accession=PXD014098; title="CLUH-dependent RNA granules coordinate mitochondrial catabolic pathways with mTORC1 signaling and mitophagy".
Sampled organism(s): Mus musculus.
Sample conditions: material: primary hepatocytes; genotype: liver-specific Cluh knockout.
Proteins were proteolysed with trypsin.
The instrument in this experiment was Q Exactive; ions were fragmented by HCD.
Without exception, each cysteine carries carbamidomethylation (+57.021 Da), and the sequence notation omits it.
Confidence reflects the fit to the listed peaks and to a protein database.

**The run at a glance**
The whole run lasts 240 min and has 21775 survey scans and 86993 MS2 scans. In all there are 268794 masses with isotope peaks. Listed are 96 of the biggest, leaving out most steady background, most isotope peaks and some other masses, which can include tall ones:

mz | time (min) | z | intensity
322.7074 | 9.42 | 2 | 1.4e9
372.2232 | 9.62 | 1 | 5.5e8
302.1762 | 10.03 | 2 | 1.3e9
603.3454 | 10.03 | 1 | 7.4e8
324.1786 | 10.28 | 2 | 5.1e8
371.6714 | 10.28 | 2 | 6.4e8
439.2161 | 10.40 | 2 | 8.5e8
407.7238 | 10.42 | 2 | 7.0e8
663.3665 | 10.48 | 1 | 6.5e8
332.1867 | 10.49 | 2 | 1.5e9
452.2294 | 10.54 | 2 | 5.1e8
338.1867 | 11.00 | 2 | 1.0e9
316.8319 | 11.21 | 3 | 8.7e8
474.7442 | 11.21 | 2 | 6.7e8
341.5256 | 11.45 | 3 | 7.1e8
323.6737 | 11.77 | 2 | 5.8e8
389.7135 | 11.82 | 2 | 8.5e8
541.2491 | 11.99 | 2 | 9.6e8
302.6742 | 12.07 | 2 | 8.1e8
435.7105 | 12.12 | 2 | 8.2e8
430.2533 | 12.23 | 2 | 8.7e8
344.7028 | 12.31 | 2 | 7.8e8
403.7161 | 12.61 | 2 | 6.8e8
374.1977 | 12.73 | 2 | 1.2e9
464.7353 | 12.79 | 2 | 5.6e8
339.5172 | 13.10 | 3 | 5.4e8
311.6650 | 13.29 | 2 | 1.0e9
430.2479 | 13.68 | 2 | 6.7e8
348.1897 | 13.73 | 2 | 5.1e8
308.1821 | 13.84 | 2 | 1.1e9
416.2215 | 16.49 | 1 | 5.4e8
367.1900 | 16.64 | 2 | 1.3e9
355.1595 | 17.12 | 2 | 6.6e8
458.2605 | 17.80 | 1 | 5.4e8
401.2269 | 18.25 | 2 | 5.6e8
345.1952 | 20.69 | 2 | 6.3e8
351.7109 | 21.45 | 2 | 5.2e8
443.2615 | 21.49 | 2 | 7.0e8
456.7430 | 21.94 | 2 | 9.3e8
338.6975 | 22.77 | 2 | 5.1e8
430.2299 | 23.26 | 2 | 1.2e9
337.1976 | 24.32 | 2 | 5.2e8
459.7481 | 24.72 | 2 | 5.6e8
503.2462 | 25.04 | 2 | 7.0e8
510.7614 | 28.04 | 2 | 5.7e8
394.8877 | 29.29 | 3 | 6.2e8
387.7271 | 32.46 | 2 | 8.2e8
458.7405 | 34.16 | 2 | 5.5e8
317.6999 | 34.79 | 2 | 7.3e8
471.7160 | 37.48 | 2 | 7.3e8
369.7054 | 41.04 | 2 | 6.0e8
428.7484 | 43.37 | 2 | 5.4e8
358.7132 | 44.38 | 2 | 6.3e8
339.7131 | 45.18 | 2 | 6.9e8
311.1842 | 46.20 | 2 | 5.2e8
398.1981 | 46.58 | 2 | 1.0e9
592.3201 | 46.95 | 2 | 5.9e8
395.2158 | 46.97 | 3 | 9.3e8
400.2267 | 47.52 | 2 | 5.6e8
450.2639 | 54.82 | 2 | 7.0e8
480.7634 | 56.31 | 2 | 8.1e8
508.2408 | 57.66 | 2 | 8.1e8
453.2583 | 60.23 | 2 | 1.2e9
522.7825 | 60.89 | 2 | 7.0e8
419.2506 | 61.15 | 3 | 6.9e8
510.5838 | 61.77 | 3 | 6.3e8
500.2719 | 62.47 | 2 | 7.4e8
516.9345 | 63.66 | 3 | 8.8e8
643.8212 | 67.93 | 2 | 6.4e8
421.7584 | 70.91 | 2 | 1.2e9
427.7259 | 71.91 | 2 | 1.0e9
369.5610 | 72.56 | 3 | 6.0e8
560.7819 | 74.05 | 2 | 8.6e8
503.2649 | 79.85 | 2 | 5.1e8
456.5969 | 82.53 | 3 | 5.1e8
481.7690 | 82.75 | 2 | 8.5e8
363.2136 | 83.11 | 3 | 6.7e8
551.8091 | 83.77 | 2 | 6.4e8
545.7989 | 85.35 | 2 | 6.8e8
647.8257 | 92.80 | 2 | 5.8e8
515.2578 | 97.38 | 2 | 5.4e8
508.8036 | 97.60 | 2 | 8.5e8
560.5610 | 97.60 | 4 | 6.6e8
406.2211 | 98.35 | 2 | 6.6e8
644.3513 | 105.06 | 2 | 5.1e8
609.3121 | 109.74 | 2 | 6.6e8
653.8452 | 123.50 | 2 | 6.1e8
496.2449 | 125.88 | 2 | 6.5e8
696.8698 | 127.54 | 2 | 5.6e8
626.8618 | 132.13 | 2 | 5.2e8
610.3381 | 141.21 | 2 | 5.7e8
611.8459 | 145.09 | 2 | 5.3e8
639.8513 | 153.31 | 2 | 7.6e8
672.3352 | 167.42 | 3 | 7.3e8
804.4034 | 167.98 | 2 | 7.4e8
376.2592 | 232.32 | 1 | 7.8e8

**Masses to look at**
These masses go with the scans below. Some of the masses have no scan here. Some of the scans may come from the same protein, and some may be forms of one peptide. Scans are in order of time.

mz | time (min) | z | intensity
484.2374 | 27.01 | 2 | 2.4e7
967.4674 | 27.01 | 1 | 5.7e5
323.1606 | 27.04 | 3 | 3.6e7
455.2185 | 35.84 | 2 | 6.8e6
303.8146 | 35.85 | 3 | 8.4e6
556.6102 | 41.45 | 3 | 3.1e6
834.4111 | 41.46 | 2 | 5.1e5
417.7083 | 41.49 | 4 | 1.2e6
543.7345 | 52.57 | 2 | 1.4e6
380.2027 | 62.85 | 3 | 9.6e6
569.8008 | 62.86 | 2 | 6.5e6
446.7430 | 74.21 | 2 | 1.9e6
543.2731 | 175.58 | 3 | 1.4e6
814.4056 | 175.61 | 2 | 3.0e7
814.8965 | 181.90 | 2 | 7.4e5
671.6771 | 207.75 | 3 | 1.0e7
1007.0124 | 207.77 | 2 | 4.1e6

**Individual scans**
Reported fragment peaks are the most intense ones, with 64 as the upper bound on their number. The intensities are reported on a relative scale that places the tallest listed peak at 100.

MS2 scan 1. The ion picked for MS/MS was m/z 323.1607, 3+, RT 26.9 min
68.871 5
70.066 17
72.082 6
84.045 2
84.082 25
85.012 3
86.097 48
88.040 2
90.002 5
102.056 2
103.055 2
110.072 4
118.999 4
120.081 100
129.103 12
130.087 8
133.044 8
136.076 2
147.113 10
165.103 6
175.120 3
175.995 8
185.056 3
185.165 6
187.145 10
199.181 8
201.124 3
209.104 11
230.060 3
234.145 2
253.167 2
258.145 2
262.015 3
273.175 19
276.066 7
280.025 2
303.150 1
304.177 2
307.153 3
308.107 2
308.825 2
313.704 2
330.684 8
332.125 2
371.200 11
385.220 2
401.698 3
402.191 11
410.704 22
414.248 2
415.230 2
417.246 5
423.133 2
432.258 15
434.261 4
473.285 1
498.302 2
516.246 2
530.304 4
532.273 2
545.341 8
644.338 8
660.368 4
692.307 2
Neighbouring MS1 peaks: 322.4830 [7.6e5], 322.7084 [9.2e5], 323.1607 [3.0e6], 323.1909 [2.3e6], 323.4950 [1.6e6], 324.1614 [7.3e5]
ID: FCDIREK (0.99)
Protein: L-gulonolactone oxidase (Gulo, P58710)
Annotation: 147.113 y1+, 432.258 y3+, 545.341 y4+, 273.175 y4++, 660.368 y5+, 330.684 y5++, 410.704 y6++, 308.107 b2+, 423.133 b3+, 129.103 y1-H2O+, 130.087 y1-NH3+, 258.145 y2-H2O+, 414.248 y3-H2O+, 415.230 y3-NH3+, 401.698 y6-H2O++, 402.191 y6-NH3++, 276.066 internal CD, 385.220 internal DIR, 84.045 Imm-E-H2O, 84.082 Imm-K-NH3, 86.097 Imm-L/I, 88.040 Imm-D, 102.056 Imm-E, 120.081 Imm-F, 133.044 Imm-C(cam)

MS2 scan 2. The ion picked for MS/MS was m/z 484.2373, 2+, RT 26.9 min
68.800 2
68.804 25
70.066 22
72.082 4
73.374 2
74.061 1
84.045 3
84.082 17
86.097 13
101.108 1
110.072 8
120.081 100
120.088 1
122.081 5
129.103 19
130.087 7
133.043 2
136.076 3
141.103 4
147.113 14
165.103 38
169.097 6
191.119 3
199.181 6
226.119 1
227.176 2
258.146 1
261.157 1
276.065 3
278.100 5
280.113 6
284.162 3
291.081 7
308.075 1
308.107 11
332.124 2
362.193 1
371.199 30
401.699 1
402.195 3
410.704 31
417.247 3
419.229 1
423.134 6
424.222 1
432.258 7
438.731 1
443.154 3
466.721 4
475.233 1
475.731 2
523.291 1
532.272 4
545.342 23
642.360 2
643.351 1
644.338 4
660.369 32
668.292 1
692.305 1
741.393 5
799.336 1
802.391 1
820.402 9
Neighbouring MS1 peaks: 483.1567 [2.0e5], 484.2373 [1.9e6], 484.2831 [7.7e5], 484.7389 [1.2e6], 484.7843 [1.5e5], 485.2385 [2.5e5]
Same neutral mass as scan 1, at another charge and at about the same time. Shared peaks include scan 1's b2+, b3+, y1+, y3+, y4+, y5+ and y6++.
ID: FCDIREK (0.99)
Protein: L-gulonolactone oxidase (Gulo, P58710)
Annotation: 147.113 y1+, 432.258 y3+, 545.342 y4+, 660.369 y5+, 820.402 y6+, 410.704 y6++, 308.107 b2+, 423.134 b3+, 129.103 y1-H2O+, 130.087 y1-NH3+, 258.146 y2-H2O+, 642.360 y5-H2O+, 802.391 y6-H2O+, 401.699 y6-H2O++, 280.113 a2+, 475.233 precursor-H2O++, 276.065 internal CD, 84.045 Imm-E-H2O, 84.082 Imm-K-NH3, 86.097 Imm-L/I, 101.108 Imm-K, 120.081 Imm-F, 133.043 Imm-C(cam)

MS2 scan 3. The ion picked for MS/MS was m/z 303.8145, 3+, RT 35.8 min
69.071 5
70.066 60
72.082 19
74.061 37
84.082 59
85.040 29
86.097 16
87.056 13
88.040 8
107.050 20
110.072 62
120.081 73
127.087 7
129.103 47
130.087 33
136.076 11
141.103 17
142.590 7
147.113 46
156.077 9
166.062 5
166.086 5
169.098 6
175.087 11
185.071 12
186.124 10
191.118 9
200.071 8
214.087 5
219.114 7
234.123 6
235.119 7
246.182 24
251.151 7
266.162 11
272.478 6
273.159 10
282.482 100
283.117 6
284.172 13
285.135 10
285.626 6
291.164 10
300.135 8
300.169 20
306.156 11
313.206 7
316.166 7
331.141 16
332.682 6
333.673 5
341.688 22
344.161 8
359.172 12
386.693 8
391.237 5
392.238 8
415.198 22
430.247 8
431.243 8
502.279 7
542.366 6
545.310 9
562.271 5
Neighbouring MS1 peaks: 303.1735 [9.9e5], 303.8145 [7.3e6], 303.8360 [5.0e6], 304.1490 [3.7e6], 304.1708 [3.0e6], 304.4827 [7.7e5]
ID: M[+15.9949]YPAFHK (0.99)
Protein: L-gulonolactone oxidase (Gulo, P58710)
Annotation: 147.113 y1+, 74.061 y1++, 284.172 y2+, 142.590 y2++, 431.243 y3+, 502.279 y4+, 300.169 y5++, 129.103 y1-H2O+, 130.087 y1-NH3+, 266.162 y2-H2O+, 344.161 b3-CH4SO+, 415.198 b4-CH4SO+, 562.271 b5-CH4SO+, 282.482 precursor-CH4SO+++, 316.166 internal PAF, 70.066 Imm-P, 84.082 Imm-K-NH3, 110.072 Imm-H, 120.081 Imm-F, 136.076 Imm-Y

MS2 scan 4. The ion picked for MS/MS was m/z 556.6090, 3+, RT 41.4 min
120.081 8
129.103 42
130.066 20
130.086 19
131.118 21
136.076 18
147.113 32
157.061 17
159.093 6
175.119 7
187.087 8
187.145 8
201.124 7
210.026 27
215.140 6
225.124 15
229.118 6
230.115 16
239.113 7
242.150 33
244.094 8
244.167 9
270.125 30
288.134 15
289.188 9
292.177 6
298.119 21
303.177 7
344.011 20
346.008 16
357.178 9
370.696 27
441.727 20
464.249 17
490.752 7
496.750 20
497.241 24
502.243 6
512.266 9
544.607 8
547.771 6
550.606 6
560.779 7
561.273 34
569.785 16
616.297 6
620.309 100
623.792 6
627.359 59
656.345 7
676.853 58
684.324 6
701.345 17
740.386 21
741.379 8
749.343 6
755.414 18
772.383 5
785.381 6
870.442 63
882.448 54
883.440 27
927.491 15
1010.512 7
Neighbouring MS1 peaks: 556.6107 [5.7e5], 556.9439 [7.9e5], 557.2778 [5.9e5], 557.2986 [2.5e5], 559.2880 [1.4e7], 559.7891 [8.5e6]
ID: EWLTQQPEHSREK (0.99)
Protein: ATP-dependent RNA helicase SUPV3L1, mitochondrial (Supv3l1, Q80YD1)
Annotation: 147.113 y1+, 656.345 y5+, 785.381 y6+, 882.448 y7+, 441.727 y7++, 1010.512 y8+, 569.785 y9++, 620.309 y10++, 676.853 y11++, 883.440 b7+, 129.103 y1-H2O+, 130.086 y1-NH3+, 130.066 y2-NH3++, 496.750 y8-H2O++, 497.241 y8-NH3++, 560.779 y9-H2O++, 561.273 y9-NH3++, 298.119 b2-H2O+, 288.134 a2+, 550.606 precursor-H2O+++, 187.145 internal LT-CO, 215.140 internal LT, 230.115 internal TQ, 159.093 Imm-W

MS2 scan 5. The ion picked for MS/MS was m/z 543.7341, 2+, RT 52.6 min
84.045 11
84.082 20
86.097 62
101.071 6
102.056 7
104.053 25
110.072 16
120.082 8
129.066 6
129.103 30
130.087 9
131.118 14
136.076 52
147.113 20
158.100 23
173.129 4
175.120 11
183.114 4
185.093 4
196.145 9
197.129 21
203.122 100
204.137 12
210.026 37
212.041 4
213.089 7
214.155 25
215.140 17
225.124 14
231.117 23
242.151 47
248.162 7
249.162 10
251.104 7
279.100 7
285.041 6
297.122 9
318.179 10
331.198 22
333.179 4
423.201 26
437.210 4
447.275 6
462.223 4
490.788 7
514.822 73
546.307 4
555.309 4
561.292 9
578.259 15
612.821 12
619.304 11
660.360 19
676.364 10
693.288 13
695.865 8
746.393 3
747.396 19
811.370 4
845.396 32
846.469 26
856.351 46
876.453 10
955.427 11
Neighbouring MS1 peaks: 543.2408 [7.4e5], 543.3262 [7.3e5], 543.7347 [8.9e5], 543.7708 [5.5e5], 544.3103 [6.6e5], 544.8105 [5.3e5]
ID: MVYDMENGK (0.99)
Protein: Nicastrin (Ncstn, P57716)
Annotation: 147.113 y1+, 204.137 y2+, 318.179 y3+, 578.259 y5+, 693.288 y6+, 856.351 y7+, 955.427 y8+, 231.117 b2+, 129.103 y1-H2O+, 130.087 y1-NH3+, 203.122 a2+, 84.045 Imm-E-H2O, 84.082 Imm-K-NH3, 102.056 Imm-E, 104.053 Imm-M, 136.076 Imm-Y

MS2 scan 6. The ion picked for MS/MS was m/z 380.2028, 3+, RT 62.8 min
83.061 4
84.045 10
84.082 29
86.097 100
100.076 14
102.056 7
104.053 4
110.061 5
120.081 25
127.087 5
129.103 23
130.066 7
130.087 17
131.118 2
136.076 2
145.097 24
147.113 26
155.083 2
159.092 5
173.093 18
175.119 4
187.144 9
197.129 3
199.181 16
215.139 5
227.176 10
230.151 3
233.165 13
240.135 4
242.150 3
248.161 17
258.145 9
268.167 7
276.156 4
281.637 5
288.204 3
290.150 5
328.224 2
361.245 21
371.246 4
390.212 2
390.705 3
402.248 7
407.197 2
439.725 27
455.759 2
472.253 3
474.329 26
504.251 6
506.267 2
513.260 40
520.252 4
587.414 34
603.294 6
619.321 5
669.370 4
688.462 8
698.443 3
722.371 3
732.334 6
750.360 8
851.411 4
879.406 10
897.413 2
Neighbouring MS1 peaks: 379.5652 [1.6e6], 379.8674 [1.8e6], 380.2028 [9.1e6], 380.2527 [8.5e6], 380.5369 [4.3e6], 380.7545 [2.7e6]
ID: LFTRDVMEK (0.99)
Protein: Nicastrin (Ncstn, P57716)
Annotation: 147.113 y1+, 276.156 y2+, 407.197 y3+, 506.267 y4+, 439.725 y7++, 513.260 y8++, 129.103 y1-H2O+, 130.087 y1-NH3+, 258.145 y2-H2O+, 504.251 y8-H2O++, 233.165 a2+, 472.253 internal TRDV, 520.252 internal FTRD, 84.045 Imm-E-H2O, 84.082 Imm-K-NH3, 86.097 Imm-L/I, 102.056 Imm-E, 104.053 Imm-M, 120.081 Imm-F

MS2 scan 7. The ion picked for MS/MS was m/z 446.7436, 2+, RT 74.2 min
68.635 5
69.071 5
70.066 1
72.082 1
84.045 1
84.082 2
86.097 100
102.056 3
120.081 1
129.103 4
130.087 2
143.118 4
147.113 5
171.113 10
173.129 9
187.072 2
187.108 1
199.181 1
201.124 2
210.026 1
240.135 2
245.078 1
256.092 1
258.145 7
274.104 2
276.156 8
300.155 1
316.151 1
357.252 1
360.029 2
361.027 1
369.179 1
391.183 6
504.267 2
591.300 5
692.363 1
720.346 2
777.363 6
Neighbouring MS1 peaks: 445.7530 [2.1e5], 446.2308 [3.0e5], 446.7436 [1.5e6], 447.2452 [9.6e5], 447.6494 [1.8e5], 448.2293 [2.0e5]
ID: SLGDYPLK (0.98)
Protein: Protein phosphatase 1L (Ppm1l, Q8BHN0)
Annotation: 147.113 y1+, 357.252 y3+, 692.363 y6+, 201.124 b2+, 258.145 b3+, 129.103 y1-H2O+, 130.087 y1-NH3+, 240.135 b3-H2O+, 173.129 a2+, 143.118 internal LG-CO, 171.113 internal LG, 70.066 Imm-P, 84.082 Imm-K-NH3, 86.097 Imm-L/I

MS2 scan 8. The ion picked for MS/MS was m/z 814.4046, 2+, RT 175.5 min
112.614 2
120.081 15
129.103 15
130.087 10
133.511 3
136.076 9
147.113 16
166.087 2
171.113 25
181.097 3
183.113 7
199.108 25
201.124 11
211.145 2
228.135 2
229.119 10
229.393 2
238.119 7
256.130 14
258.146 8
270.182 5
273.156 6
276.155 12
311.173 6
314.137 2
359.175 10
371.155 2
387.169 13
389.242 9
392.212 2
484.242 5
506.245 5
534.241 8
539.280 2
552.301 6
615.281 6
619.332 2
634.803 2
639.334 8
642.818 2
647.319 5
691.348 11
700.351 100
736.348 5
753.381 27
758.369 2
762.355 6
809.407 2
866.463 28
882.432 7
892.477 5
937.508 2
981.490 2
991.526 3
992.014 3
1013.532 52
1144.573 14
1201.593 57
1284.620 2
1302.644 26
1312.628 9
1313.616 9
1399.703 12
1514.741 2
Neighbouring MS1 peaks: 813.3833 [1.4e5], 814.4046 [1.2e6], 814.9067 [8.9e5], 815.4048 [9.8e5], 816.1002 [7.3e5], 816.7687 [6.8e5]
ID: LDPTGMFLNSYLEK (0.99)
Protein: L-gulonolactone oxidase (Gulo, P58710)
Annotation: 147.113 y1+, 276.155 y2+, 389.242 y3+, 552.301 y4+, 639.334 y5+, 753.381 y6+, 866.463 y7+, 1013.532 y8+, 1144.573 y9+, 1201.593 y10+, 1302.644 y11+, 1399.703 y12+, 700.351 y12++, 229.119 b2+, 484.242 b5+, 615.281 b6+, 762.355 b7+, 129.103 y1-H2O+, 130.087 y1-NH3+, 258.146 y2-H2O+, 736.348 y6-NH3+, 1284.620 y11-H2O+, 642.818 y11-H2O++, 691.348 y12-H2O++, 201.124 a2+, 171.113 internal PT-CO, 181.097 internal PT-H2O, 199.108 internal PT, 228.135 internal LN, 238.119 internal PTG-H2O, 256.130 internal PTG, 314.137 internal DPT, 371.155 internal DPTG, 387.169 internal PTGM, 506.245 internal MFLN, 534.241 internal PTGMF, 647.319 internal PTGMFL, 120.081 Imm-F, 136.076 Imm-Y

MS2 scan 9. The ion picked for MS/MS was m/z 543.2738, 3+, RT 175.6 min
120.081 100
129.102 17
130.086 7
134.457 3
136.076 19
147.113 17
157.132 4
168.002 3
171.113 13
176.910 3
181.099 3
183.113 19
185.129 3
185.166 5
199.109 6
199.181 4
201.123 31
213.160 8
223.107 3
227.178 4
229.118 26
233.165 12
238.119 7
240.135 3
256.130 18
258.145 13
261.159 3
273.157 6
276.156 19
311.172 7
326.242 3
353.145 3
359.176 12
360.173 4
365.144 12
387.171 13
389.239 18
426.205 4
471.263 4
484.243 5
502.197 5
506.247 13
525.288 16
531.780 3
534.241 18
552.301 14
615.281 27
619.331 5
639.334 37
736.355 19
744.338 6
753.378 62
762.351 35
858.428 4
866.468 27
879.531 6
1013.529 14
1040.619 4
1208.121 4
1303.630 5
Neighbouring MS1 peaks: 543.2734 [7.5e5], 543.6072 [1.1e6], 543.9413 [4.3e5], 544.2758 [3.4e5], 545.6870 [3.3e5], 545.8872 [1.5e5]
Same neutral mass as scan 8, at another charge and at about the same time. Recurring here: that scan's y1+, y2+, y3+, y4+, y5+, y6+, y7+ and y8+.
ID: LDPTGMFLNSYLEK (0.99)
Protein: L-gulonolactone oxidase (Gulo, P58710)
Annotation: 147.113 y1+, 276.156 y2+, 389.239 y3+, 552.301 y4+, 639.334 y5+, 753.378 y6+, 866.468 y7+, 1013.529 y8+, 229.118 b2+, 484.243 b5+, 615.281 b6+, 762.351 b7+, 129.102 y1-H2O+, 130.086 y1-NH3+, 258.145 y2-H2O+, 736.355 y6-NH3+, 744.338 b7-H2O+, 201.123 a2+, 171.113 internal PT-CO, 181.099 internal PT-H2O, 199.109 internal PT, 233.165 internal FL-CO, 238.119 internal PTG-H2O, 256.130 internal PTG, 261.159 internal FL, 365.144 internal NSY, 387.171 internal PTGM, 506.247 internal MFLN, 534.241 internal PTGMF, 120.081 Imm-F, 136.076 Imm-Y

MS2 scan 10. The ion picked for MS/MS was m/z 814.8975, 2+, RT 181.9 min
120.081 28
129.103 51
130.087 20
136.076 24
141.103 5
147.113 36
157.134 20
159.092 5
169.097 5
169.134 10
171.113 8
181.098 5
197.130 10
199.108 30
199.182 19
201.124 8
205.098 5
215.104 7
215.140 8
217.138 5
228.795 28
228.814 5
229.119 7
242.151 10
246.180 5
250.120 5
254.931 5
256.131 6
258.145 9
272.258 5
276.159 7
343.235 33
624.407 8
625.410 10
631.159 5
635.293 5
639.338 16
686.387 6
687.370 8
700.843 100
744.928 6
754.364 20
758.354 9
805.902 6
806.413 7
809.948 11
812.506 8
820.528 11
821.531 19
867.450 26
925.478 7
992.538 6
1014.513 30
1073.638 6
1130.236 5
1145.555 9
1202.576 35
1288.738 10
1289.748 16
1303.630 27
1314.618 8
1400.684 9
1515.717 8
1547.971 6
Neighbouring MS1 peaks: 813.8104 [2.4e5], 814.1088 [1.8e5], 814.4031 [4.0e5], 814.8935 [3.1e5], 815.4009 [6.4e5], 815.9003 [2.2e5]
Compared with scan 9, this peptide measures about 0.98 Da heavier. Shared peaks include scan 9's b2+, y1+, y2+ and y5+. Shifted by that mass: that scan's y6+ to 754.364, y7+ to 867.450, y8+ to 1014.513.
ID: LDPTGMFLN[+0.9840]SYLEK (0.99)
Protein: L-gulonolactone oxidase (Gulo, P58710)
Annotation: 147.113 y1+, 276.159 y2+, 639.338 y5+, 754.364 y6+, 867.450 y7+, 1014.513 y8+, 1145.555 y9+, 1202.576 y10+, 1303.630 y11+, 1400.684 y12+, 700.843 y12++, 1515.717 y13+, 758.354 y13++, 229.119 b2+, 129.103 y1-H2O+, 130.087 y1-NH3+, 258.145 y2-H2O+, 201.124 a2+, 805.902 precursor-H2O++, 171.113 internal PT-CO, 181.098 internal PT-H2O, 199.108 internal PT, 256.131 internal PTG, 120.081 Imm-F, 136.076 Imm-Y

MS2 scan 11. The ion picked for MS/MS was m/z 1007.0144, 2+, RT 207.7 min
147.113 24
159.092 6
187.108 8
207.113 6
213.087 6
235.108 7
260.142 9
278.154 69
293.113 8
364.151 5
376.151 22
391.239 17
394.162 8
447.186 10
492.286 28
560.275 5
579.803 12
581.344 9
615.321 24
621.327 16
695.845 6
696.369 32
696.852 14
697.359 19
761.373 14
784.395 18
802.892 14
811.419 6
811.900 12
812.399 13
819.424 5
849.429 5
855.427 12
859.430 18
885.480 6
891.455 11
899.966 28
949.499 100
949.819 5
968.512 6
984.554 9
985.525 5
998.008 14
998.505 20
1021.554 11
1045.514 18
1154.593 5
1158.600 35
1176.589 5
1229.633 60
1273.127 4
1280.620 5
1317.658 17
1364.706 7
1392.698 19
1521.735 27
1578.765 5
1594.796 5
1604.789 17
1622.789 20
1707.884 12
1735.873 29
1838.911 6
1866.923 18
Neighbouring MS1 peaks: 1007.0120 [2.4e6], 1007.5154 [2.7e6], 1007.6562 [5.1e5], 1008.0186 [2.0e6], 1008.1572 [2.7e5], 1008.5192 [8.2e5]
ID: DVPRLDYWLAYETIMK (0.99)
Protein: L-gulonolactone oxidase (Gulo, P58710)
Annotation: 147.113 y1+, 278.154 y2+, 391.239 y3+, 492.286 y4+, 621.327 y5+, 784.395 y6+, 855.427 y7+, 968.512 y8+, 1154.593 y9+, 1317.658 y10+, 899.966 y14++, 949.499 y15++, 581.344 b5+, 696.369 b6+, 859.430 b7+, 1045.514 b8+, 1158.600 b9+, 579.803 b9++, 1229.633 b10+, 615.321 b10++, 1392.698 b11+, 696.852 b11++, 1521.735 b12+, 761.373 b12++, 1622.789 b13+, 811.900 b13++, 1735.873 b14+, 1866.923 b15+, 260.142 y2-H2O+, 891.455 y14-NH3++, 1604.789 b13-H2O+, 802.892 b13-H2O++, 187.108 a2+, 1364.706 a11+, 1594.796 a13+, 1707.884 a14+, 1838.911 a15+, 998.008 precursor-H2O++, 998.505 precursor-NH3++, 207.113 internal AY-CO, 235.108 internal AY, 293.113 internal YE, 364.151 internal AYE, 376.151 internal YET-H2O, 394.162 internal YET, 159.092 Imm-W, 697.359 b11++ isotope, 812.399 b13++ isotope

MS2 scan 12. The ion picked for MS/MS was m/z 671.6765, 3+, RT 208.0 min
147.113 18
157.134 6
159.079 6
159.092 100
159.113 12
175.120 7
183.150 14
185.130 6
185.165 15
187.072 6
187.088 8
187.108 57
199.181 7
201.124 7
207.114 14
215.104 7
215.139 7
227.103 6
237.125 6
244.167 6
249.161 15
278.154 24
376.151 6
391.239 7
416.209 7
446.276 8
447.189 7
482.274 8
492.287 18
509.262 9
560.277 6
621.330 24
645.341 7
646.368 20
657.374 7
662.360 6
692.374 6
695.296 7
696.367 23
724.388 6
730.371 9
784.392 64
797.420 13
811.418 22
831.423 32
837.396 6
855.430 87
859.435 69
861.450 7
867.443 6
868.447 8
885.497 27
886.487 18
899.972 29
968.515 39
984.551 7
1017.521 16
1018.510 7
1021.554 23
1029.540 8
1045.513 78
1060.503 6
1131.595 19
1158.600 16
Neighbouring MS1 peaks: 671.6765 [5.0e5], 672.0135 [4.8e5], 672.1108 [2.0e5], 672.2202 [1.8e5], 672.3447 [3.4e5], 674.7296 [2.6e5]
Same neutral mass as scan 11, at another charge and at about the same time. The peaks in common include that scan's y2+, y3+, y4+, y5+, y6+, y7+, y8+ and y14++.
ID: DVPRLDYWLAYETIMK (0.99)
Protein: L-gulonolactone oxidase (Gulo, P58710)
Annotation: 147.113 y1+, 278.154 y2+, 391.239 y3+, 492.287 y4+, 621.330 y5+, 784.392 y6+, 855.430 y7+, 968.515 y8+, 899.972 y14++, 215.104 b2+, 696.367 b6+, 859.435 b7+, 1045.513 b8+, 1158.600 b9+, 868.447 b14++, 187.108 a2+, 1017.521 a8+, 157.134 internal LA-CO, 185.130 internal LA, 215.139 internal TI, 482.274 internal PRLD, 645.341 internal PRLDY, 831.423 internal PRLDYW, 159.092 Imm-W

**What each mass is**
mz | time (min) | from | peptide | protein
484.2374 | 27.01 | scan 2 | FCDIREK | Gulo
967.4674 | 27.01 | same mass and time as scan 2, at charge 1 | FCDIREK | Gulo
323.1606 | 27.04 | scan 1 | FCDIREK | Gulo
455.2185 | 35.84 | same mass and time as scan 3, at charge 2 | M[+15.9949]YPAFHK | Gulo
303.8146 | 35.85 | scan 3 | M[+15.9949]YPAFHK | Gulo
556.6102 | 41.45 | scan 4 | EWLTQQPEHSREK | Supv3l1
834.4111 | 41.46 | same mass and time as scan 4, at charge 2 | EWLTQQPEHSREK | Supv3l1
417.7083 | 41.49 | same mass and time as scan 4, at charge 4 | EWLTQQPEHSREK | Supv3l1
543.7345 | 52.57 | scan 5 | MVYDMENGK | Ncstn
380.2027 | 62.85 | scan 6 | LFTRDVMEK | Ncstn
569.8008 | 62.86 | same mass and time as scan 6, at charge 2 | LFTRDVMEK | Ncstn
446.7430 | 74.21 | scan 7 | SLGDYPLK | Ppm1l
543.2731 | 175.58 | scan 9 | LDPTGMFLNSYLEK | Gulo
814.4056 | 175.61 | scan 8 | LDPTGMFLNSYLEK | Gulo
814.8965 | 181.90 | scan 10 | LDPTGMFLN[+0.9840]SYLEK | Gulo
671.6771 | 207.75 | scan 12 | DVPRLDYWLAYETIMK | Gulo
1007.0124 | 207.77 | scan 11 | DVPRLDYWLAYETIMK | Gulo

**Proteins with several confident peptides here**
- Scans 1, 2, 3, 8, 9, 10, 11 and 12: 4 peptides of L-gulonolactone oxidase (Gulo, P58710). These scans cover residues 373-388 and 410-437 of its 440 residues.
- Scans 5 and 6: 2 peptides of Nicastrin (Ncstn, P57716). These scans cover residues 101-109 and 342-350 of its 708 residues.